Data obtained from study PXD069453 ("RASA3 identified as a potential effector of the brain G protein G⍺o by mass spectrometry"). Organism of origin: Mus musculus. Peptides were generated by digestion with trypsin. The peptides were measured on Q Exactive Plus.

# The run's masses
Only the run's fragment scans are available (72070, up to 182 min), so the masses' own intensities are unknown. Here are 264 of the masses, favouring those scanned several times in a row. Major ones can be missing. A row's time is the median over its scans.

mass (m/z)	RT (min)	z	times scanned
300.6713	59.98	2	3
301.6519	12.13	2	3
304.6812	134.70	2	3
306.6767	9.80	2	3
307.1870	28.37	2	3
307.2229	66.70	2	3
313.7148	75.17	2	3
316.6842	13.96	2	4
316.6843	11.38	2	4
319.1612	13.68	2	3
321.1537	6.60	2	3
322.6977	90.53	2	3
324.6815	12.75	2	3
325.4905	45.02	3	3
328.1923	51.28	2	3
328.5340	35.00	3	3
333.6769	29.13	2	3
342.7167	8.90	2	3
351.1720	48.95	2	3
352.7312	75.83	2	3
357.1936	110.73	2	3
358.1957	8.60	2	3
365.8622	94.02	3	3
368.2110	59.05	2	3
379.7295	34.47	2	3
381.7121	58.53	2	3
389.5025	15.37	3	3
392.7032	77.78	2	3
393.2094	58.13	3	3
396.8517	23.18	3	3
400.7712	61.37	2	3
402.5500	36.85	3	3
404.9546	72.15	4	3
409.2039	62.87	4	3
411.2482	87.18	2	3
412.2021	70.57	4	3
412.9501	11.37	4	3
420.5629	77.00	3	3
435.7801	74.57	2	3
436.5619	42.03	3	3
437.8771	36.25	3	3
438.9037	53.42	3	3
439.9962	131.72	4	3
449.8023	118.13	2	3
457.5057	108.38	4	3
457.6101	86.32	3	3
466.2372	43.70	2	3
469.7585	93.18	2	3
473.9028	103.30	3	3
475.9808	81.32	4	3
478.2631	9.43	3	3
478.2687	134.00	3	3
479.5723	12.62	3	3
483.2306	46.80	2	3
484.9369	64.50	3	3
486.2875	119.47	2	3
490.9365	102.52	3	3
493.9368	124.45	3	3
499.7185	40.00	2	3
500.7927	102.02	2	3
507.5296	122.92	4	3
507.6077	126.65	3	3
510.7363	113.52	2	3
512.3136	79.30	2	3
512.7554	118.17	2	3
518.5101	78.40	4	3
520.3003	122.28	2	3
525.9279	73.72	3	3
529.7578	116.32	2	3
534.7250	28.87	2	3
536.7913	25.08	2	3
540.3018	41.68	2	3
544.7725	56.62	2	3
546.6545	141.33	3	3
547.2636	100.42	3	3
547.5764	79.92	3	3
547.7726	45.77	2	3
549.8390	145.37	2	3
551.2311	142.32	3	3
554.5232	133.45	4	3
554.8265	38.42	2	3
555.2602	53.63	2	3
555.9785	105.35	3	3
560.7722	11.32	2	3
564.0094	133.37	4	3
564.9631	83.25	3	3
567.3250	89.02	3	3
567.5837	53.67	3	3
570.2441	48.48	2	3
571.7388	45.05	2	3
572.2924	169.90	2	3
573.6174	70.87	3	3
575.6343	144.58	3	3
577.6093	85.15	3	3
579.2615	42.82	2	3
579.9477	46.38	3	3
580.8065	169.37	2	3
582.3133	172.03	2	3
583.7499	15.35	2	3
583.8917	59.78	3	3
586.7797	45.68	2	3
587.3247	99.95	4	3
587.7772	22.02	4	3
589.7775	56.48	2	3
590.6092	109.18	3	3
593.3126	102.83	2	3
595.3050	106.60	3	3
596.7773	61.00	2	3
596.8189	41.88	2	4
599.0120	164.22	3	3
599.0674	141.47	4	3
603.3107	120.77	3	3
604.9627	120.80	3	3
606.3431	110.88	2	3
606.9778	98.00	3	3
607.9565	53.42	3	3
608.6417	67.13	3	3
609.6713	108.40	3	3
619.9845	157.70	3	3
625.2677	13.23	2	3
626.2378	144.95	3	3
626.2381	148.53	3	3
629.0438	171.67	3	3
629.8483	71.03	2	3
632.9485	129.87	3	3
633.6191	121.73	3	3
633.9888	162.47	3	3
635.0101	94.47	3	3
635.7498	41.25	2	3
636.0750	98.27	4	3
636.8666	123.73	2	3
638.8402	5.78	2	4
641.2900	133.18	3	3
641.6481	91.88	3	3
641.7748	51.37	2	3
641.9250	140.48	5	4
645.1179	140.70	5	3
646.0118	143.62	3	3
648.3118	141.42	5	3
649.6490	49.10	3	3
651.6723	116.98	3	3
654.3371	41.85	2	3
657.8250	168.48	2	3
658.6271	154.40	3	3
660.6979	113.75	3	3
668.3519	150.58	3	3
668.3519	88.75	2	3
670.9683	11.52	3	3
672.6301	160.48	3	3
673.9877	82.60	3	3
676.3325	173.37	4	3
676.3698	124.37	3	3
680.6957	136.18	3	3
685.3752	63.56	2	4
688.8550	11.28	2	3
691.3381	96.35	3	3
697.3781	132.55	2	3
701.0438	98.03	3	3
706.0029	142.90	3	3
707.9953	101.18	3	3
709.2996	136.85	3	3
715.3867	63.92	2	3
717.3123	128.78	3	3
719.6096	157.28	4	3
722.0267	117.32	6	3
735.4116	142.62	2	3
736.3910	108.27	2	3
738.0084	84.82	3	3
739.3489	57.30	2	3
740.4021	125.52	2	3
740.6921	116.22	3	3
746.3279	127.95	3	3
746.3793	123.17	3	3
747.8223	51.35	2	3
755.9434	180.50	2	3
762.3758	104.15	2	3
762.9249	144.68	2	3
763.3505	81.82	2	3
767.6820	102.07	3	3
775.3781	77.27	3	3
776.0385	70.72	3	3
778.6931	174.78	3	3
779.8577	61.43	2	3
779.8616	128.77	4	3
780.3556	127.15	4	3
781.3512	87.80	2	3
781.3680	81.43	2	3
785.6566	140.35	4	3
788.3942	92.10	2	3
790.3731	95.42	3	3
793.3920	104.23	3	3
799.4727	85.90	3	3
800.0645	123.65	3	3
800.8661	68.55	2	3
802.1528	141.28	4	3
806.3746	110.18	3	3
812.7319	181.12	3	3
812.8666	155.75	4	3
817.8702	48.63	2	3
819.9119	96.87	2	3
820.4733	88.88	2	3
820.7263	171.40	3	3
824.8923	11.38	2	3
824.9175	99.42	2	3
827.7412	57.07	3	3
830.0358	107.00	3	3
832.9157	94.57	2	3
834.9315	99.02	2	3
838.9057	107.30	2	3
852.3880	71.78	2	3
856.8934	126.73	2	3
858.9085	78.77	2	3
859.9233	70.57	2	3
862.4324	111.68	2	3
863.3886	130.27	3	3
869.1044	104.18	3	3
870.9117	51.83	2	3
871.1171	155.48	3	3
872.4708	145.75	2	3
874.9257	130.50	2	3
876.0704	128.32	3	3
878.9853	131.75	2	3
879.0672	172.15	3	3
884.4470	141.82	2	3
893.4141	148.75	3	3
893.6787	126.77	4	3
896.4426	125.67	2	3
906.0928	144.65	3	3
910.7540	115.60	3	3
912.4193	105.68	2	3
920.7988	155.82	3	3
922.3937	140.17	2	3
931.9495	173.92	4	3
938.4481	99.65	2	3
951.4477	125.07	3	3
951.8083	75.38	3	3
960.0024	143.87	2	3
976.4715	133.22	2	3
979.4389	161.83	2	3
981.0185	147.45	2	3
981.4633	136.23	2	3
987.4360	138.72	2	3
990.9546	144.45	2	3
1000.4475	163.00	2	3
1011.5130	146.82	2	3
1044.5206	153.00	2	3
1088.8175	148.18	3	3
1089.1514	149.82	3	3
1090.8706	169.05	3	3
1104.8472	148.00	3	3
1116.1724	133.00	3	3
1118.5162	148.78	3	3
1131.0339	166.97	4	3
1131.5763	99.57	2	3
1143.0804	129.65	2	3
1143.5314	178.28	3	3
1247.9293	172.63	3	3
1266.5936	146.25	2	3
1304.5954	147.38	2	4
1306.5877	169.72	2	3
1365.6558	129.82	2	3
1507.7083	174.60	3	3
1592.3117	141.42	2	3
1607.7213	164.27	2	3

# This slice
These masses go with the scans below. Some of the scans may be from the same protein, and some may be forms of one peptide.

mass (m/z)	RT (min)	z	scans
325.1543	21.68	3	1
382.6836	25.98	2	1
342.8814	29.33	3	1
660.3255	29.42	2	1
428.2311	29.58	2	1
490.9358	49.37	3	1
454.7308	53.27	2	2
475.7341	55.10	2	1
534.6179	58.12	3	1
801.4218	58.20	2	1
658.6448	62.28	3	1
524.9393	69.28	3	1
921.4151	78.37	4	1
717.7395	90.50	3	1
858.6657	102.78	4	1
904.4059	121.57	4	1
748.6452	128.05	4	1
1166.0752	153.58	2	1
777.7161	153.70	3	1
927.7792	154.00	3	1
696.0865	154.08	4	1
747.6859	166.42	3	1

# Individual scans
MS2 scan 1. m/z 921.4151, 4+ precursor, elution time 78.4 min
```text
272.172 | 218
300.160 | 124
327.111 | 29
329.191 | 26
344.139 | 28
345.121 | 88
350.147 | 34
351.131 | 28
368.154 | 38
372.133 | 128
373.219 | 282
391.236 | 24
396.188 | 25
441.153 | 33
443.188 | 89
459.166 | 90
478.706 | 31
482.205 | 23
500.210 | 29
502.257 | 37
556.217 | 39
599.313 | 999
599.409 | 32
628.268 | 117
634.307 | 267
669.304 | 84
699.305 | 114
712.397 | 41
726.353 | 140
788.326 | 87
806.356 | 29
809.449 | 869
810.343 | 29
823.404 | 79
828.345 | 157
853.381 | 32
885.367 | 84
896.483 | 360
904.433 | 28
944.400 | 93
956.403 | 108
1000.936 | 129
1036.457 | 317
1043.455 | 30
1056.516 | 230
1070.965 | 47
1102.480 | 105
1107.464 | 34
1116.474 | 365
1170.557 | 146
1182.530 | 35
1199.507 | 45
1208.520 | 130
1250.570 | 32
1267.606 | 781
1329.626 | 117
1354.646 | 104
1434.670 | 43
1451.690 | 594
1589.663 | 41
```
Peptide: HTSSSGAAEGASC[+57.0215]SERPAGSLAC[+57.0215]PSPNC[+57.0215]SPLPETPR
Confidence: firm, 99%
Alternative assignments: none
Source protein: G protein-regulated inducer of neurite outgrowth 1 (Gprin1, Q3UNH4)
Matched peaks:
m/z 272.172: y2
m/z 373.219: y3
m/z 502.257: y4
m/z 599.313: y5
m/z 300.160: y5++
m/z 712.397: y6
m/z 809.449: y7
m/z 896.483: y8
m/z 1056.516: y9
m/z 1170.557: y10
m/z 1267.606: y11
m/z 634.307: y11++
m/z 1354.646: y12
m/z 1451.690: y13
m/z 726.353: y13++
m/z 806.356: y14++
m/z 1182.530: y35+++
m/z 500.210: b5
m/z 628.268: b7
m/z 699.305: b8
m/z 828.345: b9
m/z 885.367: b10
m/z 443.188: b10++
m/z 956.403: b11
m/z 478.706: b11++
m/z 788.326: b16++
m/z 944.400: b20++
m/z 1000.936: b21++
m/z 1036.457: b22++
m/z 1116.474: b23++
m/z 1208.520: b25++
m/z 1250.570: y11-NH3
m/z 669.304: y12-NH3++
m/z 1434.670: y13-NH3
m/z 482.205: b5-H2O
m/z 810.343: b9-H2O
m/z 1107.464: b23-H2O++
m/z 1199.507: b25-H2O++
m/z 327.111: C[+57.0215]PS-H2O internal
m/z 345.121: C[+57.0215]PS internal
m/z 372.133: PNC[+57.0215] internal
m/z 396.188: PSPN internal
m/z 459.166: SPNC[+57.0215] internal
m/z 556.217: PSPNC[+57.0215] internal

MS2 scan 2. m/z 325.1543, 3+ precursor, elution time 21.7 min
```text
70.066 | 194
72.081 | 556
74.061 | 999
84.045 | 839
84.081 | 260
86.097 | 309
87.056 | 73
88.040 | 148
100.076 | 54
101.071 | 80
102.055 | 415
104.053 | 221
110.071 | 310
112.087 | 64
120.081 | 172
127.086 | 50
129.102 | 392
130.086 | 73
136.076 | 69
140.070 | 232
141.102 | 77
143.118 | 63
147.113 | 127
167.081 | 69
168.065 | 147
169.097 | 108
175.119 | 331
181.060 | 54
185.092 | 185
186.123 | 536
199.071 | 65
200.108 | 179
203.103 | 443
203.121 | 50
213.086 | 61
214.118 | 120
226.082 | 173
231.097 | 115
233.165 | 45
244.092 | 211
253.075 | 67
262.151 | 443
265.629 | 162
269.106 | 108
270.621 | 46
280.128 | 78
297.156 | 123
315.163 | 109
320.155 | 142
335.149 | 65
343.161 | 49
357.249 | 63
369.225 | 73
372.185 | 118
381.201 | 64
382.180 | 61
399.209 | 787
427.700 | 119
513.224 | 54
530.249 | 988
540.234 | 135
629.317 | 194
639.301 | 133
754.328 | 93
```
Peptide: TENVMHSR
Confidence: firm, 99%
Alternative assignments: none
Source protein: G protein-regulated inducer of neurite outgrowth 1 (Gprin1, Q3UNH4)
Matched peaks:
m/z 175.119: y1
m/z 262.151: y2
m/z 399.209: y3
m/z 200.108: y3++
m/z 530.249: y4
m/z 265.629: y4++
m/z 629.317: y5
m/z 315.163: y5++
m/z 372.185: y6++
m/z 231.097: b2
m/z 381.201: y3-H2O
m/z 382.180: y3-NH3
m/z 513.224: y4-NH3
m/z 427.700: y7-H2O++
m/z 213.086: b2-H2O
m/z 74.061: a1
m/z 203.103: a2
m/z 186.123: NV-CO internal
m/z 214.118: NV internal
m/z 226.082: EN-H2O internal
m/z 244.092: EN internal
m/z 269.106: MH internal
m/z 343.161: ENV internal
m/z 72.081: imm(V)
m/z 84.045: imm(E-H2O)
m/z 87.056: imm(N)
m/z 102.055: imm(E)
m/z 104.053: imm(M)
m/z 110.071: imm(H)
m/z 112.087: imm(R-NH3)

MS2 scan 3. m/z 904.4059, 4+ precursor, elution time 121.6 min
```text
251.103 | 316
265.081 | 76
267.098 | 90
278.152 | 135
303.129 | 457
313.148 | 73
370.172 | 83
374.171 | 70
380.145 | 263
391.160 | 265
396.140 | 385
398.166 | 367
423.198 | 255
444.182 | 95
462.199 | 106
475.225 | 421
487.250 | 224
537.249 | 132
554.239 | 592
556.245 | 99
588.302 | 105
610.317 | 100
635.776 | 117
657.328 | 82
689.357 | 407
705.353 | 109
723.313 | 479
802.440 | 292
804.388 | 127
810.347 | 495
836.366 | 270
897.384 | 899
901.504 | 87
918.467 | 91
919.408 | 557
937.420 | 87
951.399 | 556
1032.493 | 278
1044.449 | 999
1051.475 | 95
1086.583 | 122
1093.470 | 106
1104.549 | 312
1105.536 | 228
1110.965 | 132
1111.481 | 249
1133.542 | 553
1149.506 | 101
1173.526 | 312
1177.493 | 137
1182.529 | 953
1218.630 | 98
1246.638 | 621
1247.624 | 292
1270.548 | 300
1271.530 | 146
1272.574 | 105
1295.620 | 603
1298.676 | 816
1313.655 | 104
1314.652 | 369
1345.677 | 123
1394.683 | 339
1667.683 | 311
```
Peptide: KSDGVFSDTSSAIVPSTHMPDANPEFSSGEMQMK
Confidence: good, 90%
Alternative assignments: none
Source protein: Rab11 family-interacting protein 2 (Rab11fip2, G3XA57)
Matched peaks:
m/z 278.152: y2
m/z 537.249: y4
m/z 723.313: y6
m/z 810.347: y7
m/z 897.384: y8
m/z 1044.449: y9
m/z 1270.548: y11
m/z 635.776: y11++
m/z 1667.683: y15
m/z 1110.965: y20++
m/z 487.250: b5
m/z 836.366: b8
m/z 937.420: b9
m/z 1111.481: b11
m/z 556.245: b11++
m/z 1182.529: b12
m/z 1295.620: b13
m/z 1394.683: b14
m/z 313.148: b3-H2O
m/z 370.172: b4-H2O
m/z 919.408: b9-H2O
m/z 1093.470: b11-H2O
m/z 374.171: PEF internal
m/z 398.166: PDAN internal
m/z 423.198: PSTH internal
m/z 554.239: PSTHM internal

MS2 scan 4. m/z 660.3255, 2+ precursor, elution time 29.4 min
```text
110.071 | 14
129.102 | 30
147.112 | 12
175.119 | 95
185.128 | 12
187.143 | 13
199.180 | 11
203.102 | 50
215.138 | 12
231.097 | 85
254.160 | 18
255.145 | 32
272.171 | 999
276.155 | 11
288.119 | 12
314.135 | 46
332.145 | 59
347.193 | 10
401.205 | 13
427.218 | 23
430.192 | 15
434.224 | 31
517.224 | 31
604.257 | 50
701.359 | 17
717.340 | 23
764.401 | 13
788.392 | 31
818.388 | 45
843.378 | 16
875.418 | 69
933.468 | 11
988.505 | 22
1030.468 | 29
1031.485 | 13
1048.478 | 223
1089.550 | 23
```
Peptide: TETLSSGKEDPR
Confidence: firm, 99%
Alternative assignments: none
Source protein: G protein-regulated inducer of neurite outgrowth 1 (Gprin1, Q3UNH4)
Matched peaks:
m/z 175.119: y1
m/z 272.171: y2
m/z 701.359: y6
m/z 788.392: y7
m/z 875.418: y8
m/z 988.505: y9
m/z 1089.550: y10
m/z 231.097: b2
m/z 332.145: b3
m/z 1048.478: b10
m/z 254.160: y2-H2O
m/z 255.145: y2-NH3
m/z 314.135: b3-H2O
m/z 427.218: b4-H2O
m/z 1030.468: b10-H2O
m/z 203.102: a2
m/z 187.143: TL-CO internal
m/z 215.138: TL internal
m/z 430.192: GKED internal

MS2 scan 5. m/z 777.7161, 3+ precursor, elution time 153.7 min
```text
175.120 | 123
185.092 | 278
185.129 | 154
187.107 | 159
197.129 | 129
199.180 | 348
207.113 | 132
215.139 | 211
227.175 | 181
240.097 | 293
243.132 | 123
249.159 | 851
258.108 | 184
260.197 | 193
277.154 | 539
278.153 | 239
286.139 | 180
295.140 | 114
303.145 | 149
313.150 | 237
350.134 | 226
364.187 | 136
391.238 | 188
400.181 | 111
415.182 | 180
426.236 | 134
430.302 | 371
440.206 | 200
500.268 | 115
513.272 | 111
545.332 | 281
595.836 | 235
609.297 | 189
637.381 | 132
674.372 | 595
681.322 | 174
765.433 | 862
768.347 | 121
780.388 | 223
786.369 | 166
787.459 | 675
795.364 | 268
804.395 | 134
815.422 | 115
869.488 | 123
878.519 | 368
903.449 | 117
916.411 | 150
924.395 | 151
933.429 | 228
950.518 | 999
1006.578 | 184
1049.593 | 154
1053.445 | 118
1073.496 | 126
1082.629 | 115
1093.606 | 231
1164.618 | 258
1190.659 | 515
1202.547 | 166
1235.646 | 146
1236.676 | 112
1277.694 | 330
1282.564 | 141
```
Peptide: IINDDQSFYADVYLEDGLIK
Confidence: firm, 99%
Alternative assignments: none
Source protein: Dihydropyrimidinase-related protein 1 (Crmp1, P97427)
Matched peaks:
m/z 260.197: y2
m/z 430.302: y4
m/z 545.332: y5
m/z 674.372: y6
m/z 787.459: y7
m/z 950.518: y8
m/z 1049.593: y9
m/z 1164.618: y10
m/z 1235.646: y11
m/z 227.175: b2
m/z 786.369: b7
m/z 933.429: b8
m/z 1282.564: b11
m/z 681.322: b6-H2O
m/z 768.347: b7-H2O
m/z 916.411: b8-NH3
m/z 199.180: a2
m/z 286.139: ADV internal
m/z 350.134: YAD internal
m/z 415.182: LEDG internal

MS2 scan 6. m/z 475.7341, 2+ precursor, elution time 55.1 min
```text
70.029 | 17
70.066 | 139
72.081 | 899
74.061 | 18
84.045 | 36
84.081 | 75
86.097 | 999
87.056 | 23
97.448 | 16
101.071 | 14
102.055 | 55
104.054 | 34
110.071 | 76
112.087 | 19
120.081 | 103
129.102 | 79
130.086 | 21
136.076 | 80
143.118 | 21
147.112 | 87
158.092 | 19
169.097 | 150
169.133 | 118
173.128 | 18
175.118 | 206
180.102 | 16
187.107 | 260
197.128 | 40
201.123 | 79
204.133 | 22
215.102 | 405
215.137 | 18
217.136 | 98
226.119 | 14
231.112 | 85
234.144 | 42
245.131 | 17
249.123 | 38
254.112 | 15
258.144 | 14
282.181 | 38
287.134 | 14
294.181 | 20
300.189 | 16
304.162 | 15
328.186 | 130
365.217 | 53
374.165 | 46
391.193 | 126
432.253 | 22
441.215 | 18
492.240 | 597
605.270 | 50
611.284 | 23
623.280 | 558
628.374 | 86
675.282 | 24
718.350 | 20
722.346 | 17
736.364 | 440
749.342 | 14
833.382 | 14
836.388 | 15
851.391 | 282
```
Peptide: VDLMTSER
Confidence: firm, 99%
Alternative assignments: none
Source protein: G protein-regulated inducer of neurite outgrowth 1 (Gprin1, Q3UNH4)
Matched peaks:
m/z 175.118: y1
m/z 304.162: y2
m/z 391.193: y3
m/z 492.240: y4
m/z 623.280: y5
m/z 736.364: y6
m/z 851.391: y7
m/z 215.102: b2
m/z 328.186: b3
m/z 158.092: y1-NH3
m/z 287.134: y2-NH3
m/z 374.165: y3-NH3
m/z 605.270: y5-H2O
m/z 718.350: y6-H2O
m/z 833.382: y7-H2O
m/z 441.215: b4-H2O
m/z 187.107: a2
m/z 300.189: a3
m/z 217.136: LM-CO internal
m/z 245.131: LM internal
m/z 72.081: imm(V)
m/z 74.061: imm(T)
m/z 84.045: imm(E-H2O)
m/z 86.097: imm(L/I)
m/z 102.055: imm(E)
m/z 104.054: imm(M)
m/z 112.087: imm(R-NH3)

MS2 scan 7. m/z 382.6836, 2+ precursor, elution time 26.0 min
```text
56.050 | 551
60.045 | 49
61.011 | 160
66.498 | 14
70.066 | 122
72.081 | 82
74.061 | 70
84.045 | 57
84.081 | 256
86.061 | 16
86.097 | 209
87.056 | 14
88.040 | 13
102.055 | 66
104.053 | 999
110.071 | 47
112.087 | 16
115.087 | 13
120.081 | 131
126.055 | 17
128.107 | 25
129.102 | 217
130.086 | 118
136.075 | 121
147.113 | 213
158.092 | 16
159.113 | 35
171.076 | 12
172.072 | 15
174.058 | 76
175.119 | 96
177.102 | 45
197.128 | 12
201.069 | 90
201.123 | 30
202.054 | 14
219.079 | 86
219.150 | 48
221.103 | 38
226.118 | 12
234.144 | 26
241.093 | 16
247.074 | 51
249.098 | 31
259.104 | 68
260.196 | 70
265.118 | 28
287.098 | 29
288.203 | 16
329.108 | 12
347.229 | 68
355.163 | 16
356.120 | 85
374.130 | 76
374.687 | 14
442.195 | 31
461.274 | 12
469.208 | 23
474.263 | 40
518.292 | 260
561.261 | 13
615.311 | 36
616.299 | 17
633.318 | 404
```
Peptide: MDGNSLK
Confidence: firm, 99%
Alternative assignments: none
Source protein: G protein-regulated inducer of neurite outgrowth 1 (Gprin1, Q3UNH4)
Matched peaks:
m/z 147.113: y1
m/z 260.196: y2
m/z 347.229: y3
m/z 461.274: y4
m/z 518.292: y5
m/z 633.318: y6
m/z 247.074: b2
m/z 129.102: y1-H2O
m/z 130.086: y1-NH3
m/z 615.311: y6-H2O
m/z 219.079: a2
m/z 172.072: GN internal
m/z 201.123: SL internal
m/z 241.093: GNS-H2O internal
m/z 259.104: GNS internal
m/z 287.098: DGN internal
m/z 374.130: DGNS internal
m/z 60.045: imm(S)
m/z 84.081: imm(K-NH3)
m/z 86.097: imm(L/I)
m/z 87.056: imm(N)
m/z 88.040: imm(D)
m/z 104.053: imm(M)

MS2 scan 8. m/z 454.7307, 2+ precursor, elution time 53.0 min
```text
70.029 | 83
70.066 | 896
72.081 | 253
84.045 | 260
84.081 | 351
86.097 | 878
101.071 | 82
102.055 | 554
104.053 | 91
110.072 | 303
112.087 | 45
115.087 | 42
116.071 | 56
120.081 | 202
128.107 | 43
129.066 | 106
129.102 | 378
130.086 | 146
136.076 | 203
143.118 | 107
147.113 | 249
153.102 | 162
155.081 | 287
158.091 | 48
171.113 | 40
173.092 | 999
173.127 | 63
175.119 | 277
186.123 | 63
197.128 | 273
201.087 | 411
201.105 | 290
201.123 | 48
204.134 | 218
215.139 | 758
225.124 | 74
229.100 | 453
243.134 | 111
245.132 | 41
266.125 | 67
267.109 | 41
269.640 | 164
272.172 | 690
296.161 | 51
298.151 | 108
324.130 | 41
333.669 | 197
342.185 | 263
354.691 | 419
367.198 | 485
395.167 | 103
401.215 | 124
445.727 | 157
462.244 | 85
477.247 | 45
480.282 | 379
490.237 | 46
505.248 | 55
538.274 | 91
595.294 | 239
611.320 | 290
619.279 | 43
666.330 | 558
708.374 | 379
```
Peptide: AEPMIYGK
Confidence: firm, 99%
Alternative assignments: none
Source protein: G protein-regulated inducer of neurite outgrowth 1 (Gprin1, Q3UNH4)
Matched peaks:
m/z 147.113: y1
m/z 204.134: y2
m/z 367.198: y3
m/z 480.282: y4
m/z 611.320: y5
m/z 708.374: y6
m/z 354.691: y6++
m/z 201.087: b2
m/z 129.102: y1-H2O
m/z 130.086: y1-NH3
m/z 186.123: y2-H2O
m/z 173.092: a2
m/z 445.727: precursor-H2O++
m/z 201.105: PM-CO internal
m/z 229.100: PM internal
m/z 245.132: MI internal
m/z 342.185: PMI internal
m/z 505.248: PMIY internal
m/z 70.066: imm(P)
m/z 84.045: imm(E-H2O)
m/z 84.081: imm(K-NH3)
m/z 86.097: imm(L/I)
m/z 102.055: imm(E)
m/z 104.053: imm(M)
m/z 136.076: imm(Y)

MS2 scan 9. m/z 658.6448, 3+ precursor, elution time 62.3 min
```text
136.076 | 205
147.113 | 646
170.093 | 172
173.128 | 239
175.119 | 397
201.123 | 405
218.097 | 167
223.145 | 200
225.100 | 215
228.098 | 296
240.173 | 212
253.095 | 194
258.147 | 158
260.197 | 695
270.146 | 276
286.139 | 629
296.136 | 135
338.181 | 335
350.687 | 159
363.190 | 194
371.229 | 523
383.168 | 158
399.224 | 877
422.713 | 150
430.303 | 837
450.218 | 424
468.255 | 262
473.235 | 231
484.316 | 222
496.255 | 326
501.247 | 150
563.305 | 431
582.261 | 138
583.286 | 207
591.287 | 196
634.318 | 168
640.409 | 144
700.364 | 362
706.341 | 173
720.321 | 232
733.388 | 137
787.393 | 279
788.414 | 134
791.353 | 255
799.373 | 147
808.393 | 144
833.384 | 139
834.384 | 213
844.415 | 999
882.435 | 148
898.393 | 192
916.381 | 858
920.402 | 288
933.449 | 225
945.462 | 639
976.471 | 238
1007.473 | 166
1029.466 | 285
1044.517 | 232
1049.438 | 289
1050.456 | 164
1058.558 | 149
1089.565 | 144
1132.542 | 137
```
Peptide: LSSAHSMSDLTGSHLSSEK
Confidence: firm, 99%
Alternative assignments: none
Source protein: Rab11 family-interacting protein 2 (Rab11fip2, G3XA57)
Matched peaks:
m/z 147.113: y1
m/z 363.190: y3
m/z 450.218: y4
m/z 563.305: y5
m/z 700.364: y6
m/z 350.687: y6++
m/z 787.393: y7
m/z 844.415: y8
m/z 422.713: y8++
m/z 945.462: y9
m/z 473.235: y9++
m/z 1058.558: y10
m/z 201.123: b2
m/z 496.255: b5
m/z 583.286: b6
m/z 916.381: b9
m/z 1029.466: b10
m/z 258.147: y2-H2O
m/z 799.373: y15-H2O++
m/z 270.146: b3-H2O
m/z 173.128: a2
m/z 468.255: a5
m/z 225.100: HS internal
m/z 296.136: SAH internal
m/z 338.181: SHL internal
m/z 383.168: SSAH internal

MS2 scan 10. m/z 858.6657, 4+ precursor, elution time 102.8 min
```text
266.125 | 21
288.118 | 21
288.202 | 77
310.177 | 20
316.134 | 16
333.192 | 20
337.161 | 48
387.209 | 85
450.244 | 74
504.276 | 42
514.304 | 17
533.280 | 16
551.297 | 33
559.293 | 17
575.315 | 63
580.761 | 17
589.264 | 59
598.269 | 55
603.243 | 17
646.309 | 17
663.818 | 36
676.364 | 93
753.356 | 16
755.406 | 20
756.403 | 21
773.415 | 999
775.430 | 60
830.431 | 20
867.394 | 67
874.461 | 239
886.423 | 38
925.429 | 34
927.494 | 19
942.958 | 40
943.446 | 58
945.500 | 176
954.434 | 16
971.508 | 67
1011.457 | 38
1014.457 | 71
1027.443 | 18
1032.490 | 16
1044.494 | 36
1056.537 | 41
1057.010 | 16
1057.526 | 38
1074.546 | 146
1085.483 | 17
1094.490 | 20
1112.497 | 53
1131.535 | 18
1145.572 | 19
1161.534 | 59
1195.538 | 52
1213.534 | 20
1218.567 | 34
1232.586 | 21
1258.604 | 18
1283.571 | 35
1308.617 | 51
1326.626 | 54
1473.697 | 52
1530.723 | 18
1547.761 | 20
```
Peptide: AHGALTSDNSGTTLFGKPEPMSSAEATPTASEIR
Confidence: firm, 99%
Alternative assignments: none
Source protein: G protein-regulated inducer of neurite outgrowth 1 (Gprin1, Q3UNH4)
Matched peaks:
m/z 288.202: y2
m/z 504.276: y4
m/z 575.315: y5
m/z 676.364: y6
m/z 773.415: y7
m/z 387.209: y7++
m/z 874.461: y8
m/z 945.500: y9
m/z 1074.546: y10
m/z 1145.572: y11
m/z 1547.761: y15
m/z 1032.490: y30+++
m/z 266.125: b3
m/z 337.161: b4
m/z 450.244: b5
m/z 551.297: b6
m/z 753.356: b8
m/z 867.394: b9
m/z 954.434: b10
m/z 1011.457: b11
m/z 1112.497: b12
m/z 1213.534: b13
m/z 1326.626: b14
m/z 663.818: b14++
m/z 1473.697: b15
m/z 1530.723: b16
m/z 942.958: b19++
m/z 1057.010: b21++
m/z 755.406: y7-H2O
m/z 756.403: y7-NH3
m/z 927.494: y9-H2O
m/z 1056.537: y10-H2O
m/z 1057.526: y10-NH3
m/z 1044.494: y20-H2O++
m/z 533.280: b6-H2O
m/z 1094.490: b12-H2O
m/z 1195.538: b13-H2O
m/z 598.269: b13-H2O++
m/z 1308.617: b14-H2O
m/z 288.118: SAE internal
m/z 316.134: PMS internal
m/z 333.192: FGK internal
m/z 603.243: PMSSAE internal

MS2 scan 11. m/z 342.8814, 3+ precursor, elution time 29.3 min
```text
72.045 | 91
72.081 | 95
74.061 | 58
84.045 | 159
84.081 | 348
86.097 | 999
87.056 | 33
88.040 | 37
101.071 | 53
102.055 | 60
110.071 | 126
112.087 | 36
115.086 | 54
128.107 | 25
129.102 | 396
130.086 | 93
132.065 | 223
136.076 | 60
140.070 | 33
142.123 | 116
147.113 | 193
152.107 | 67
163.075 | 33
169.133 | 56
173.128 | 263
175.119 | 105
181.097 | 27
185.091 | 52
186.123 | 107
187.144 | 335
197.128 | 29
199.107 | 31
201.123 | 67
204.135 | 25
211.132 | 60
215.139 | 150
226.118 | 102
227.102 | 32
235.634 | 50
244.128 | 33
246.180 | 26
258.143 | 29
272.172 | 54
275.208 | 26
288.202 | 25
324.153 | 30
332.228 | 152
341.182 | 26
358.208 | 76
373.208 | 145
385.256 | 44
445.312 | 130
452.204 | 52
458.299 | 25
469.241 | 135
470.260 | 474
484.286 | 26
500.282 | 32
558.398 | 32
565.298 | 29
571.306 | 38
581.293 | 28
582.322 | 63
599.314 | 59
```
Peptide: KDPQLLGKK
Confidence: firm, 99%
Alternative assignments: none
Source protein: G protein-regulated inducer of neurite outgrowth 1 (Gprin1, Q3UNH4)
Matched peaks:
m/z 147.113: y1
m/z 74.061: y1++
m/z 275.208: y2
m/z 332.228: y3
m/z 445.312: y4
m/z 558.398: y5
m/z 244.128: b2
m/z 341.182: b3
m/z 469.241: b4
m/z 582.322: b5
m/z 129.102: y1-H2O
m/z 130.086: y1-NH3
m/z 226.118: b2-H2O
m/z 227.102: b2-NH3
m/z 324.153: b3-NH3
m/z 565.298: b5-NH3
m/z 84.045: imm(Q-NH3)
m/z 84.081: imm(K-NH3)
m/z 86.097: imm(L/I)
m/z 88.040: imm(D)
m/z 101.071: imm(Q)

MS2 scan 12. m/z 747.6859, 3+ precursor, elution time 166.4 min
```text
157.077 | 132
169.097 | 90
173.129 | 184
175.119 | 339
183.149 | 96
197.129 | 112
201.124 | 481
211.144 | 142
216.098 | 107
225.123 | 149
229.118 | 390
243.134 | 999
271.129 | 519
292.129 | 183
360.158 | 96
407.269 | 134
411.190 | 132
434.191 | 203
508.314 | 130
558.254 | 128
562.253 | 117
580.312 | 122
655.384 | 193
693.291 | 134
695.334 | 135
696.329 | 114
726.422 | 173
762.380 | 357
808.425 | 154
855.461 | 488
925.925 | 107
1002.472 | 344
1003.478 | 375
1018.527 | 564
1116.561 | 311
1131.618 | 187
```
Peptide: [+42.0106]-DLYQMSDSQLYEAFTFLK
Confidence: good, 85%
Alternative assignments: none
Source protein: Dihydropyrimidinase-related protein 1 (Crmp1, P97427)
Matched peaks:
m/z 407.269: y3
m/z 508.314: y4
m/z 655.384: y5
m/z 726.422: y6
m/z 855.461: y7
m/z 1018.527: y8
m/z 1131.618: y9
m/z 271.129: b2
m/z 434.191: b3
m/z 562.253: b4
m/z 693.291: b5
m/z 243.134: a2
m/z 216.098: SQ internal
m/z 292.129: YQ internal

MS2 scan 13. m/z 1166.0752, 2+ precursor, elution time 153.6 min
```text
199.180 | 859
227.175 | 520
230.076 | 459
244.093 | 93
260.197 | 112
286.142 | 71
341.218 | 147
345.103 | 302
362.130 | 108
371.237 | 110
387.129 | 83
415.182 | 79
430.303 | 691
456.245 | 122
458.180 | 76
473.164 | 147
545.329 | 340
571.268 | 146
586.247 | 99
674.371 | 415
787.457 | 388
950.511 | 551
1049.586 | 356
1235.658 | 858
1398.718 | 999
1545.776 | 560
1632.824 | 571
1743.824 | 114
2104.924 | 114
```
Same neutral mass as scan 5, at another charge and at about the same time. Recurring here: that scan's y2, y4, y5, y6, y7, y8, y9 and y11.
Peptide: IINDDQSFYADVYLEDGLIK
Confidence: firm, 99%
Alternative assignments: none
Source protein: Dihydropyrimidinase-related protein 1 (Crmp1, P97427)
Matched peaks:
m/z 260.197: y2
m/z 430.303: y4
m/z 545.329: y5
m/z 674.371: y6
m/z 787.457: y7
m/z 950.511: y8
m/z 1049.586: y9
m/z 1235.658: y11
m/z 1398.718: y12
m/z 1545.776: y13
m/z 1632.824: y14
m/z 227.175: b2
m/z 341.218: b3
m/z 456.245: b4
m/z 571.268: b5
m/z 199.180: a2
m/z 230.076: ND internal
m/z 244.093: DQ internal
m/z 286.142: ADV internal
m/z 345.103: NDD internal
m/z 415.182: LEDG internal
m/z 473.164: NDDQ internal

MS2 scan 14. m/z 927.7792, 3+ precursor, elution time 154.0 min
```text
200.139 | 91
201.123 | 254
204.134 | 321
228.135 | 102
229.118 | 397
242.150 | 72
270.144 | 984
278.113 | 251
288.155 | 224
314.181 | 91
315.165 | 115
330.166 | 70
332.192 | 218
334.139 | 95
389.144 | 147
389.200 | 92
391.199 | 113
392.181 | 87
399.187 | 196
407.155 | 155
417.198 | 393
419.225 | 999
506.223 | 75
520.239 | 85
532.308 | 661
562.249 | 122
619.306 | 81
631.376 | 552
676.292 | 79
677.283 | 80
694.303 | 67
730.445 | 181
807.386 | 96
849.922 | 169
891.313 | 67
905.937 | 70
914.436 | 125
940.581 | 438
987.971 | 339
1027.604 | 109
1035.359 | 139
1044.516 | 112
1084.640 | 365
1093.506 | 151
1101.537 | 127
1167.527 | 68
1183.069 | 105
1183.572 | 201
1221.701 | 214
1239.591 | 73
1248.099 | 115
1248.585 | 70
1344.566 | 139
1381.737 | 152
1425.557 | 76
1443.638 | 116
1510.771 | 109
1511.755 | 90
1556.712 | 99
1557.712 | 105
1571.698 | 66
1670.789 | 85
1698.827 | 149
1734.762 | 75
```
Peptide: STVEYNIFEGMEC[+57.0215]HGSPLVVISQGK
Confidence: firm, 99%
Alternative assignments: none
Source protein: Dihydropyrimidinase-related protein 1 (Crmp1, P97427)
Matched peaks:
m/z 204.134: y2
m/z 332.192: y3
m/z 419.225: y4
m/z 532.308: y5
m/z 631.376: y6
m/z 730.445: y7
m/z 940.581: y9
m/z 1027.604: y10
m/z 1084.640: y11
m/z 1221.701: y12
m/z 1381.737: y13
m/z 1510.771: y14
m/z 1698.827: y16
m/z 849.922: y16++
m/z 914.436: y17++
m/z 987.971: y18++
m/z 1044.516: y19++
m/z 1101.537: y20++
m/z 1183.069: y21++
m/z 288.155: b3
m/z 417.198: b4
m/z 694.303: b6
m/z 807.386: b7
m/z 314.181: y3-H2O
m/z 315.165: y3-NH3
m/z 270.144: b3-H2O
m/z 399.187: b4-H2O
m/z 562.249: b5-H2O
m/z 676.292: b6-H2O
m/z 677.283: b6-NH3
m/z 389.200: a4
m/z 200.139: NI-CO internal
m/z 201.123: TV internal
m/z 228.135: NI internal
m/z 229.118: VE internal
m/z 278.113: YN internal
m/z 330.166: TVE internal
m/z 334.139: FEG internal
m/z 389.144: EYN-H2O internal
m/z 391.199: YNI internal
m/z 392.181: VEY internal
m/z 407.155: EYN internal
m/z 506.223: VEYN internal
m/z 520.239: EYNI internal
m/z 1183.572: y21++ isotope

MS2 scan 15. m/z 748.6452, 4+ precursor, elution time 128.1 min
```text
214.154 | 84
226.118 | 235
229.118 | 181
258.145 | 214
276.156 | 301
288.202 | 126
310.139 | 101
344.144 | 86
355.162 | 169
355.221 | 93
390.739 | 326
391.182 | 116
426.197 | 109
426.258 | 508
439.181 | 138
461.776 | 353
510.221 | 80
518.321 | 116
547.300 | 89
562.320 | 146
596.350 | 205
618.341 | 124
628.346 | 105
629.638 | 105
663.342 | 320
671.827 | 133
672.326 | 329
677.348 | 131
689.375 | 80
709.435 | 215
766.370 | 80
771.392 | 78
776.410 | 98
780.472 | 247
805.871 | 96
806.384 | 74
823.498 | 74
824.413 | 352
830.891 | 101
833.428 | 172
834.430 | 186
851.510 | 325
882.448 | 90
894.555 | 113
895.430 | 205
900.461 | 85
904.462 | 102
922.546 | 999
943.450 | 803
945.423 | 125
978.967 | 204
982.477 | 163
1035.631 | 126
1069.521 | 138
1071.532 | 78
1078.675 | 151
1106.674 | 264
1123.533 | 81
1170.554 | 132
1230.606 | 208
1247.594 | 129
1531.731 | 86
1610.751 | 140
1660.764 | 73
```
Peptide: VRPGSVLAAALAPQEATEPVRDVSWDEK
Confidence: good, 90%
Alternative assignments: none
Source protein: G protein-regulated inducer of neurite outgrowth 1 (Gprin1, Q3UNH4)
Matched peaks:
m/z 276.156: y2
m/z 391.182: y3
m/z 1230.606: y10
m/z 1531.731: y13
m/z 766.370: y13++
m/z 830.891: y14++
m/z 943.450: y16++
m/z 978.967: y17++
m/z 596.350: b6
m/z 709.435: b7
m/z 355.221: b7++
m/z 780.472: b8
m/z 390.739: b8++
m/z 851.510: b9
m/z 426.258: b9++
m/z 922.546: b10
m/z 461.776: b10++
m/z 1035.631: b11
m/z 518.321: b11++
m/z 1106.674: b12
m/z 258.145: y2-H2O
m/z 894.555: a10
m/z 1078.675: a12
m/z 226.118: PQ internal
m/z 355.162: PQE internal
m/z 426.197: APQE internal
Further peaks fit a co-eluting peptide: QIWTLEQPPDEAGSAAVC[+57.0215]LR, charge 3, m/z 747.71; its peaks: y2 288.202, y4 547.300, y5 618.341, y6 689.375, y7 776.410, y8 833.428, y9 904.462

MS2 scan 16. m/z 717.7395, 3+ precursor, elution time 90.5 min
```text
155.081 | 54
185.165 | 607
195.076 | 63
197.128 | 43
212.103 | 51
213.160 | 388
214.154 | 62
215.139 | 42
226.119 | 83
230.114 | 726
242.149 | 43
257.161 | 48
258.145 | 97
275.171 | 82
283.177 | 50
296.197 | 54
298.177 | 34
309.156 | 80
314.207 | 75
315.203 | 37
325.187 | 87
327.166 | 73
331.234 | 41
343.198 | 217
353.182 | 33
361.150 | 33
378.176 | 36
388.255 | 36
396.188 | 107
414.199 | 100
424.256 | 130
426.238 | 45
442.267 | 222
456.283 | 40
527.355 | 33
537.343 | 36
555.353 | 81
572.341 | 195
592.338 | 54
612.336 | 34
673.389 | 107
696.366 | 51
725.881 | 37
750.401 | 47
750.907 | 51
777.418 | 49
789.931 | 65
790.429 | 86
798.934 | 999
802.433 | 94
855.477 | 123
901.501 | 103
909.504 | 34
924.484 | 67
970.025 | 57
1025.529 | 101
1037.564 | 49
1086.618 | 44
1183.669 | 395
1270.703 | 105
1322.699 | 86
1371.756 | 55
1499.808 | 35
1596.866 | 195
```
Peptide: VITQIPGATSPGKVETPSLQK
Confidence: firm, 99%
Alternative assignments: none
Source protein: G protein-regulated inducer of neurite outgrowth 1 (Gprin1, Q3UNH4)
Matched peaks:
m/z 275.171: y2
m/z 388.255: y3
m/z 572.341: y5
m/z 673.389: y6
m/z 802.433: y7
m/z 901.501: y8
m/z 1086.618: y10
m/z 1183.669: y11
m/z 592.338: y11++
m/z 1270.703: y12
m/z 1371.756: y13
m/z 1499.808: y15
m/z 750.401: y15++
m/z 1596.866: y16
m/z 798.934: y16++
m/z 855.477: y17++
m/z 970.025: y19++
m/z 213.160: b2
m/z 314.207: b3
m/z 442.267: b4
m/z 555.353: b5
m/z 257.161: y2-H2O
m/z 258.145: y2-NH3
m/z 789.931: y16-H2O++
m/z 296.197: b3-H2O
m/z 424.256: b4-H2O
m/z 537.343: b5-H2O
m/z 185.165: a2
m/z 527.355: a5
m/z 155.081: PG internal
m/z 197.128: IT-H2O internal
m/z 212.103: TQ-H2O internal
m/z 214.154: QI-CO internal
m/z 215.139: IT internal
m/z 226.119: PGA internal
m/z 230.114: TQ internal
m/z 242.149: QI internal
m/z 283.177: PGK internal
m/z 298.177: PSL internal
m/z 325.187: ITQ-H2O internal
m/z 327.166: PGAT internal
m/z 343.198: ITQ internal
m/z 414.199: PGATS internal
m/z 426.238: PSLQ internal
m/z 456.283: ITQI internal
m/z 612.336: PGKVET internal
m/z 750.907: y15++ isotope
m/z 790.429: y16-H2O++ isotope

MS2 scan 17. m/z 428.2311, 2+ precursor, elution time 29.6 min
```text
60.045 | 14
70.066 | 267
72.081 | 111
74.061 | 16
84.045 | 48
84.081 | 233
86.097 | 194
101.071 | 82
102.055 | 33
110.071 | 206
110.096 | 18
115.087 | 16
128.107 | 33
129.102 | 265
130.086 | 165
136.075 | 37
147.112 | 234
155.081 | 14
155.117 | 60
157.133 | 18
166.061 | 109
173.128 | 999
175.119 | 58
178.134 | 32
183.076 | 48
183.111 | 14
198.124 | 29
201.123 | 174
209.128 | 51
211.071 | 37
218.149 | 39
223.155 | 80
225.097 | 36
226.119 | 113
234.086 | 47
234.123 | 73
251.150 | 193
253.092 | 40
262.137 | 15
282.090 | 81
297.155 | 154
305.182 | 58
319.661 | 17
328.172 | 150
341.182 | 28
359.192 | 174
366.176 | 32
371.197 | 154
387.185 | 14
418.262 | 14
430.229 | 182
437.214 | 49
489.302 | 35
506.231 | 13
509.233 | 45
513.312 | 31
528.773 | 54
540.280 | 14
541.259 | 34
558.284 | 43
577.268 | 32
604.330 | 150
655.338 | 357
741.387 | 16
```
Peptide: TVPQAPDK
Confidence: firm, 99%
Alternative assignments: none
Source protein: G protein-regulated inducer of neurite outgrowth 1 (Gprin1, Q3UNH4)
Matched peaks:
m/z 147.112: y1
m/z 262.137: y2
m/z 359.192: y3
m/z 430.229: y4
m/z 558.284: y5
m/z 655.338: y6
m/z 328.172: y6++
m/z 201.123: b2
m/z 129.102: y1-H2O
m/z 130.086: y1-NH3
m/z 341.182: y3-H2O
m/z 540.280: y5-H2O
m/z 541.259: y5-NH3
m/z 319.661: y6-NH3++
m/z 183.111: b2-H2O
m/z 74.061: a1
m/z 173.128: a2
m/z 198.124: PQ-CO internal
m/z 226.119: PQ internal
m/z 297.155: PQA internal
m/z 509.233: PQAPD internal
m/z 70.066: imm(P)
m/z 72.081: imm(V)
m/z 84.045: imm(Q-NH3)
m/z 84.081: imm(K-NH3)
m/z 101.071: imm(Q)

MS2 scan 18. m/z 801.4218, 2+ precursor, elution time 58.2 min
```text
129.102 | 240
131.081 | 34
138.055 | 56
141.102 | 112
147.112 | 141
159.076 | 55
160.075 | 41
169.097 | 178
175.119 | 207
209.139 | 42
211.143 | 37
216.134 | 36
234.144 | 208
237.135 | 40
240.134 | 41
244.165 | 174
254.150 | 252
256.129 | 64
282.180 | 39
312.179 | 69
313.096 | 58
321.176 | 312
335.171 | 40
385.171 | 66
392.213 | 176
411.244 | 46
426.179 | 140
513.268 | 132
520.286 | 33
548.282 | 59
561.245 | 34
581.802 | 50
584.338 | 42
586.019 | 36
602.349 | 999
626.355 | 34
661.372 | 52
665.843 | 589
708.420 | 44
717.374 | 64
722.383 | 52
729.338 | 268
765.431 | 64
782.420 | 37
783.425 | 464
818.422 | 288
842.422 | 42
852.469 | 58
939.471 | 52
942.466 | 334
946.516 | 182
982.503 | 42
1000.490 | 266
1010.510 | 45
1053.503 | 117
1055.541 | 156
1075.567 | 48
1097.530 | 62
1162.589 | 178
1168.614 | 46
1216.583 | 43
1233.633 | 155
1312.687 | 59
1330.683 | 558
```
Peptide: ASLPASEKTDPLASSK
Confidence: firm, 99%
Alternative assignments: none
Source protein: G protein-regulated inducer of neurite outgrowth 1 (Gprin1, Q3UNH4)
Matched peaks:
m/z 147.112: y1
m/z 234.144: y2
m/z 321.176: y3
m/z 392.213: y4
m/z 602.349: y6
m/z 717.374: y7
m/z 818.422: y8
m/z 946.516: y9
m/z 1075.567: y10
m/z 1162.589: y11
m/z 581.802: y11++
m/z 1233.633: y12
m/z 1330.683: y13
m/z 665.843: y13++
m/z 722.383: y14++
m/z 159.076: b2
m/z 1000.490: b10
m/z 129.102: y1-H2O
m/z 216.134: y2-H2O
m/z 584.338: y6-H2O
m/z 254.150: b3-H2O
m/z 131.081: a2
m/z 244.165: a3
m/z 141.102: PA-CO internal
m/z 169.097: PA internal
m/z 211.143: LP internal
m/z 256.129: PAS internal
m/z 282.180: LPA internal
m/z 385.171: PASE internal
m/z 513.268: PASEK internal

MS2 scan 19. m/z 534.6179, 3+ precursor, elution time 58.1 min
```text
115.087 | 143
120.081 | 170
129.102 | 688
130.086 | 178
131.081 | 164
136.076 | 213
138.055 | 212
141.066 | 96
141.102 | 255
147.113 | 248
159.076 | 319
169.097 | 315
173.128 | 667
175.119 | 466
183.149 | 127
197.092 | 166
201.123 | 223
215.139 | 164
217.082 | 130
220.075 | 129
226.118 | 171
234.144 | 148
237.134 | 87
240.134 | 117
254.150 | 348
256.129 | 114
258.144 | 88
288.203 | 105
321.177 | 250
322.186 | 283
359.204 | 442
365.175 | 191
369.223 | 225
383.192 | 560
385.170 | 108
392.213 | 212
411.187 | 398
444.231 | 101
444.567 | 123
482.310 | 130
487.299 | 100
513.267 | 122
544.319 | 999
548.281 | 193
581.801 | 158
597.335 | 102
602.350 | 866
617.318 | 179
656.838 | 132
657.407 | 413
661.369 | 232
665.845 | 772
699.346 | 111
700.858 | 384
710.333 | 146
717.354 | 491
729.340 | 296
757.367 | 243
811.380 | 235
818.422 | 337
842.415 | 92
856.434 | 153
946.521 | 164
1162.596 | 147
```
Same neutral mass as scan 18, in a different charge state and at about the same time. Shared peaks include scan 18's y3, y4, y6, y8, y9, y11, y11++ and y13++.
Peptide: ASLPASEKTDPLASSK
Confidence: firm, 99%
Alternative assignments: none
Source protein: G protein-regulated inducer of neurite outgrowth 1 (Gprin1, Q3UNH4)
Matched peaks:
m/z 147.113: y1
m/z 234.144: y2
m/z 321.177: y3
m/z 392.213: y4
m/z 602.350: y6
m/z 818.422: y8
m/z 946.521: y9
m/z 1162.596: y11
m/z 581.801: y11++
m/z 617.318: y12++
m/z 665.845: y13++
m/z 444.231: y13+++
m/z 159.076: b2
m/z 129.102: y1-H2O
m/z 130.086: y1-NH3
m/z 656.838: y13-H2O++
m/z 141.066: b2-H2O
m/z 254.150: b3-H2O
m/z 131.081: a2
m/z 256.129: PAS internal
m/z 385.170: PASE internal
m/z 513.267: PASEK internal
m/z 444.567: y13+++ isotope

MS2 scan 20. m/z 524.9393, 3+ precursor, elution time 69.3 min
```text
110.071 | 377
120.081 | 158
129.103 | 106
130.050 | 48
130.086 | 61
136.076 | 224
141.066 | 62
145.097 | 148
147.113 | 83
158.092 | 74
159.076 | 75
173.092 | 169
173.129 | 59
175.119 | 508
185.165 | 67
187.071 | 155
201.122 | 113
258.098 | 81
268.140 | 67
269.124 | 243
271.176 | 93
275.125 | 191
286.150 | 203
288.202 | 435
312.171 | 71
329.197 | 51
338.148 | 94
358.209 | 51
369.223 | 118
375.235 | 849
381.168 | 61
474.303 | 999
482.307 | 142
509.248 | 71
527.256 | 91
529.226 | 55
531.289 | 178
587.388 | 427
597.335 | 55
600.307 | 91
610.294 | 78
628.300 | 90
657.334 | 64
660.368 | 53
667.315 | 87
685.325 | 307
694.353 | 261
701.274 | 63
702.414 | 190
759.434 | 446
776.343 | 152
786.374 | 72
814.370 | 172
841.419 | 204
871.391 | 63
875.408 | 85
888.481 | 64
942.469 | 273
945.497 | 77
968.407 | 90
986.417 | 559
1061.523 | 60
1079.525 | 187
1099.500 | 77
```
Peptide: ERPGSTGEGDLVSLR
Confidence: firm, 99%
Alternative assignments: none
Source protein: G protein-regulated inducer of neurite outgrowth 1 (Gprin1, Q3UNH4)
Matched peaks:
m/z 175.119: y1
m/z 288.202: y2
m/z 375.235: y3
m/z 474.303: y4
m/z 587.388: y5
m/z 702.414: y6
m/z 759.434: y7
m/z 888.481: y8
m/z 945.497: y9
m/z 286.150: b2
m/z 527.256: b5
m/z 628.300: b6
m/z 685.325: b7
m/z 814.370: b8
m/z 871.391: b9
m/z 986.417: b10
m/z 1099.500: b11
m/z 158.092: y1-NH3
m/z 271.176: y2-NH3
m/z 358.209: y3-NH3
m/z 268.140: b2-H2O
m/z 269.124: b2-NH3
m/z 509.248: b5-H2O
m/z 610.294: b6-H2O
m/z 667.315: b7-H2O
m/z 968.407: b10-H2O
m/z 600.307: a6
m/z 657.334: a7
m/z 786.374: a8
m/z 141.066: TG-H2O internal
m/z 159.076: TG internal
m/z 173.129: SL-CO internal
m/z 187.071: GE internal
m/z 201.122: SL internal
m/z 529.226: PGSTGE internal

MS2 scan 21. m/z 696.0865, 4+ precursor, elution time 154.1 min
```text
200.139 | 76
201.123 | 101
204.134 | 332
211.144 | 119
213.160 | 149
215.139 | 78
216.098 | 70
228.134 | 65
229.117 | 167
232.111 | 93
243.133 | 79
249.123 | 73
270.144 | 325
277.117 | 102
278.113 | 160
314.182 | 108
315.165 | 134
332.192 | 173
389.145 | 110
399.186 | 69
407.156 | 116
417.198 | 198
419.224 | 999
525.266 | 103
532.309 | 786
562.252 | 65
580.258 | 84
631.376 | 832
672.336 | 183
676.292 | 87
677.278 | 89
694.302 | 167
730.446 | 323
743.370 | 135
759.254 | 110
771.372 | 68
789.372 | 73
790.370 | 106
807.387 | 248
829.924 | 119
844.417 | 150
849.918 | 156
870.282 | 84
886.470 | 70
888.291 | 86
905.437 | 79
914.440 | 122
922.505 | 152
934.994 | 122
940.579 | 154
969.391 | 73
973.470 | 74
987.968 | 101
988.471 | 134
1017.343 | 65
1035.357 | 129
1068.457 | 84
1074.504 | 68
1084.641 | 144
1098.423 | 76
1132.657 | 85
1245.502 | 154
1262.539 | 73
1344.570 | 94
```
Same neutral mass as scan 14, at another charge and at about the same time. Shared peaks include that scan's y5, y6, y7, y9, y11, y16++, y17++ and y18++.
Peptide: STVEYNIFEGMEC[+57.0215]HGSPLVVISQGK
Confidence: firm, 99%
Alternative assignments: none
Source protein: Dihydropyrimidinase-related protein 1 (Crmp1, P97427)
Matched peaks:
m/z 204.134: y2
m/z 332.192: y3
m/z 419.224: y4
m/z 532.309: y5
m/z 631.376: y6
m/z 730.446: y7
m/z 940.579: y9
m/z 1084.641: y11
m/z 849.918: y16++
m/z 914.440: y17++
m/z 987.968: y18++
m/z 417.198: b4
m/z 580.258: b5
m/z 694.302: b6
m/z 807.387: b7
m/z 314.182: y3-H2O
m/z 315.165: y3-NH3
m/z 905.437: y17-H2O++
m/z 270.144: b3-H2O
m/z 399.186: b4-H2O
m/z 562.252: b5-H2O
m/z 676.292: b6-H2O
m/z 677.278: b6-NH3
m/z 789.372: b7-H2O
m/z 200.139: NI-CO internal
m/z 201.123: TV internal
m/z 211.144: PL internal
m/z 213.160: LV internal
m/z 216.098: SQ internal
m/z 228.134: NI internal
m/z 229.117: VE internal
m/z 249.123: FE-CO internal
m/z 277.117: FE internal
m/z 278.113: YN internal
m/z 389.145: EYN-H2O internal
m/z 407.156: EYN internal
m/z 988.471: y18++ isotope

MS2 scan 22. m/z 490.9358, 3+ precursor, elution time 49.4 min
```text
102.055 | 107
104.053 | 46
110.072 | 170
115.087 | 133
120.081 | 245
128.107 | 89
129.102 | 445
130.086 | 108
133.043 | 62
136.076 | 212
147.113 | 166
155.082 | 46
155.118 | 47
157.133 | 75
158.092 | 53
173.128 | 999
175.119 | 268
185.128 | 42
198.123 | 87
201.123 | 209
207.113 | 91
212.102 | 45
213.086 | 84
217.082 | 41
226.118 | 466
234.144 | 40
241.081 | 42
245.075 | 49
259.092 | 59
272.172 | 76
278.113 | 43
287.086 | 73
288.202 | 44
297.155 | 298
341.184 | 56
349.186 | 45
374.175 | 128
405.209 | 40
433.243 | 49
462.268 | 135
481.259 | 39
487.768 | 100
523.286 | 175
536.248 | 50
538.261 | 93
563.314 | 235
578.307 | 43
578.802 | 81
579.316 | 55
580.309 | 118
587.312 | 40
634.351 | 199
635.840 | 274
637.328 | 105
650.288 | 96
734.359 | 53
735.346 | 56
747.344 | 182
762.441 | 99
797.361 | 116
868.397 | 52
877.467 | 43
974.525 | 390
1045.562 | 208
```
Relative to scan 17, the neutral mass is about 615.34 Da heavier. Shared peaks include scan 17's b2. Moved by the same mass, divided by the ion's charge: that scan's y1 to 762.441 (y7 here), y2 to 877.467 (y8 here), y3 to 974.525 (y9 here), y4 to 1045.562 (y10 here), y6++ to 635.840 (y12++ here).
Peptide: TVPQAPDKATSSLR
Confidence: firm, 99%
Alternative assignments: none
Source protein: G protein-regulated inducer of neurite outgrowth 1 (Gprin1, Q3UNH4)
Matched peaks:
m/z 175.119: y1
m/z 288.202: y2
m/z 462.268: y4
m/z 563.314: y5
m/z 634.351: y6
m/z 762.441: y7
m/z 877.467: y8
m/z 974.525: y9
m/z 487.768: y9++
m/z 1045.562: y10
m/z 523.286: y10++
m/z 587.312: y11++
m/z 635.840: y12++
m/z 201.123: b2
m/z 158.092: y1-NH3
m/z 578.307: y11-H2O++
m/z 578.802: y11-NH3++
m/z 173.128: a2
m/z 198.123: PQ-CO internal
m/z 213.086: PD internal
m/z 226.118: PQ internal
m/z 297.155: PQA internal
m/z 341.184: PDK internal
m/z 637.328: PQAPDK internal
Further peaks fit a co-eluting peptide: FSPNMTER, charge 2, m/z 491.23; its peaks: y3 405.209, y4 536.248, y5 650.288, y6 747.344

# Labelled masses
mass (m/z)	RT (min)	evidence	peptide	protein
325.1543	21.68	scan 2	TENVMHSR	Gprin1
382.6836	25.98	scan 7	MDGNSLK	Gprin1
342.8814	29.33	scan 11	KDPQLLGKK	Gprin1
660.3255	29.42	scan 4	TETLSSGKEDPR	Gprin1
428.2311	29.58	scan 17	TVPQAPDK	Gprin1
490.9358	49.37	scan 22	TVPQAPDKATSSLR	Gprin1
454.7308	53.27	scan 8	AEPMIYGK	Gprin1
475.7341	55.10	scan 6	VDLMTSER	Gprin1
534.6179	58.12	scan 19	ASLPASEKTDPLASSK	Gprin1
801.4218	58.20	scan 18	ASLPASEKTDPLASSK	Gprin1
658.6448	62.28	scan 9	LSSAHSMSDLTGSHLSSEK	Rab11fip2
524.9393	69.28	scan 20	ERPGSTGEGDLVSLR	Gprin1
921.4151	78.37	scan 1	HTSSSGAAEGASC[+57.0215]SERPAGSLAC[+57.0215]PSPNC[+57.0215]SPLPETPR	Gprin1
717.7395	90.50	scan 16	VITQIPGATSPGKVETPSLQK	Gprin1
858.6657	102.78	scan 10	AHGALTSDNSGTTLFGKPEPMSSAEATPTASEIR	Gprin1
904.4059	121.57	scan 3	KSDGVFSDTSSAIVPSTHMPDANPEFSSGEMQMK	Rab11fip2
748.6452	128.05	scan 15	VRPGSVLAAALAPQEATEPVRDVSWDEK	Gprin1
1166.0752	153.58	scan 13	IINDDQSFYADVYLEDGLIK	Crmp1
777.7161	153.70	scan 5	IINDDQSFYADVYLEDGLIK	Crmp1
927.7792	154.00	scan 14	STVEYNIFEGMEC[+57.0215]HGSPLVVISQGK	Crmp1
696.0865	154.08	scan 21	STVEYNIFEGMEC[+57.0215]HGSPLVVISQGK	Crmp1
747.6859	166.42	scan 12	[+42.0106]-DLYQMSDSQLYEAFTFLK	Crmp1

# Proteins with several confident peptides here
- Scans 1, 2, 4, 6, 7, 8, 10, 11, 15, 16, 17, 18, 19, 20 and 22: 14 peptides of G protein-regulated inducer of neurite outgrowth 1 (Gprin1, Q3UNH4). These scans cover residues 29-98, 106-112, 138-145, 206-213, 215-229, 303-311, 389-400, 467-482, 523-530, 567-587, 634-647 and 813-840 of its 932 residues.
- Scans 3 and 9: 2 peptides of Rab11 family-interacting protein 2 (Rab11fip2, G3XA57). These scans cover residues 175-208 and 222-240 of its 512 residues.
- Scans 5, 12, 13, 14 and 21: 3 peptides of Dihydropyrimidinase-related protein 1 (Crmp1, P97427). These scans cover residues 24-43, 172-189 and 427-451 of its 572 residues.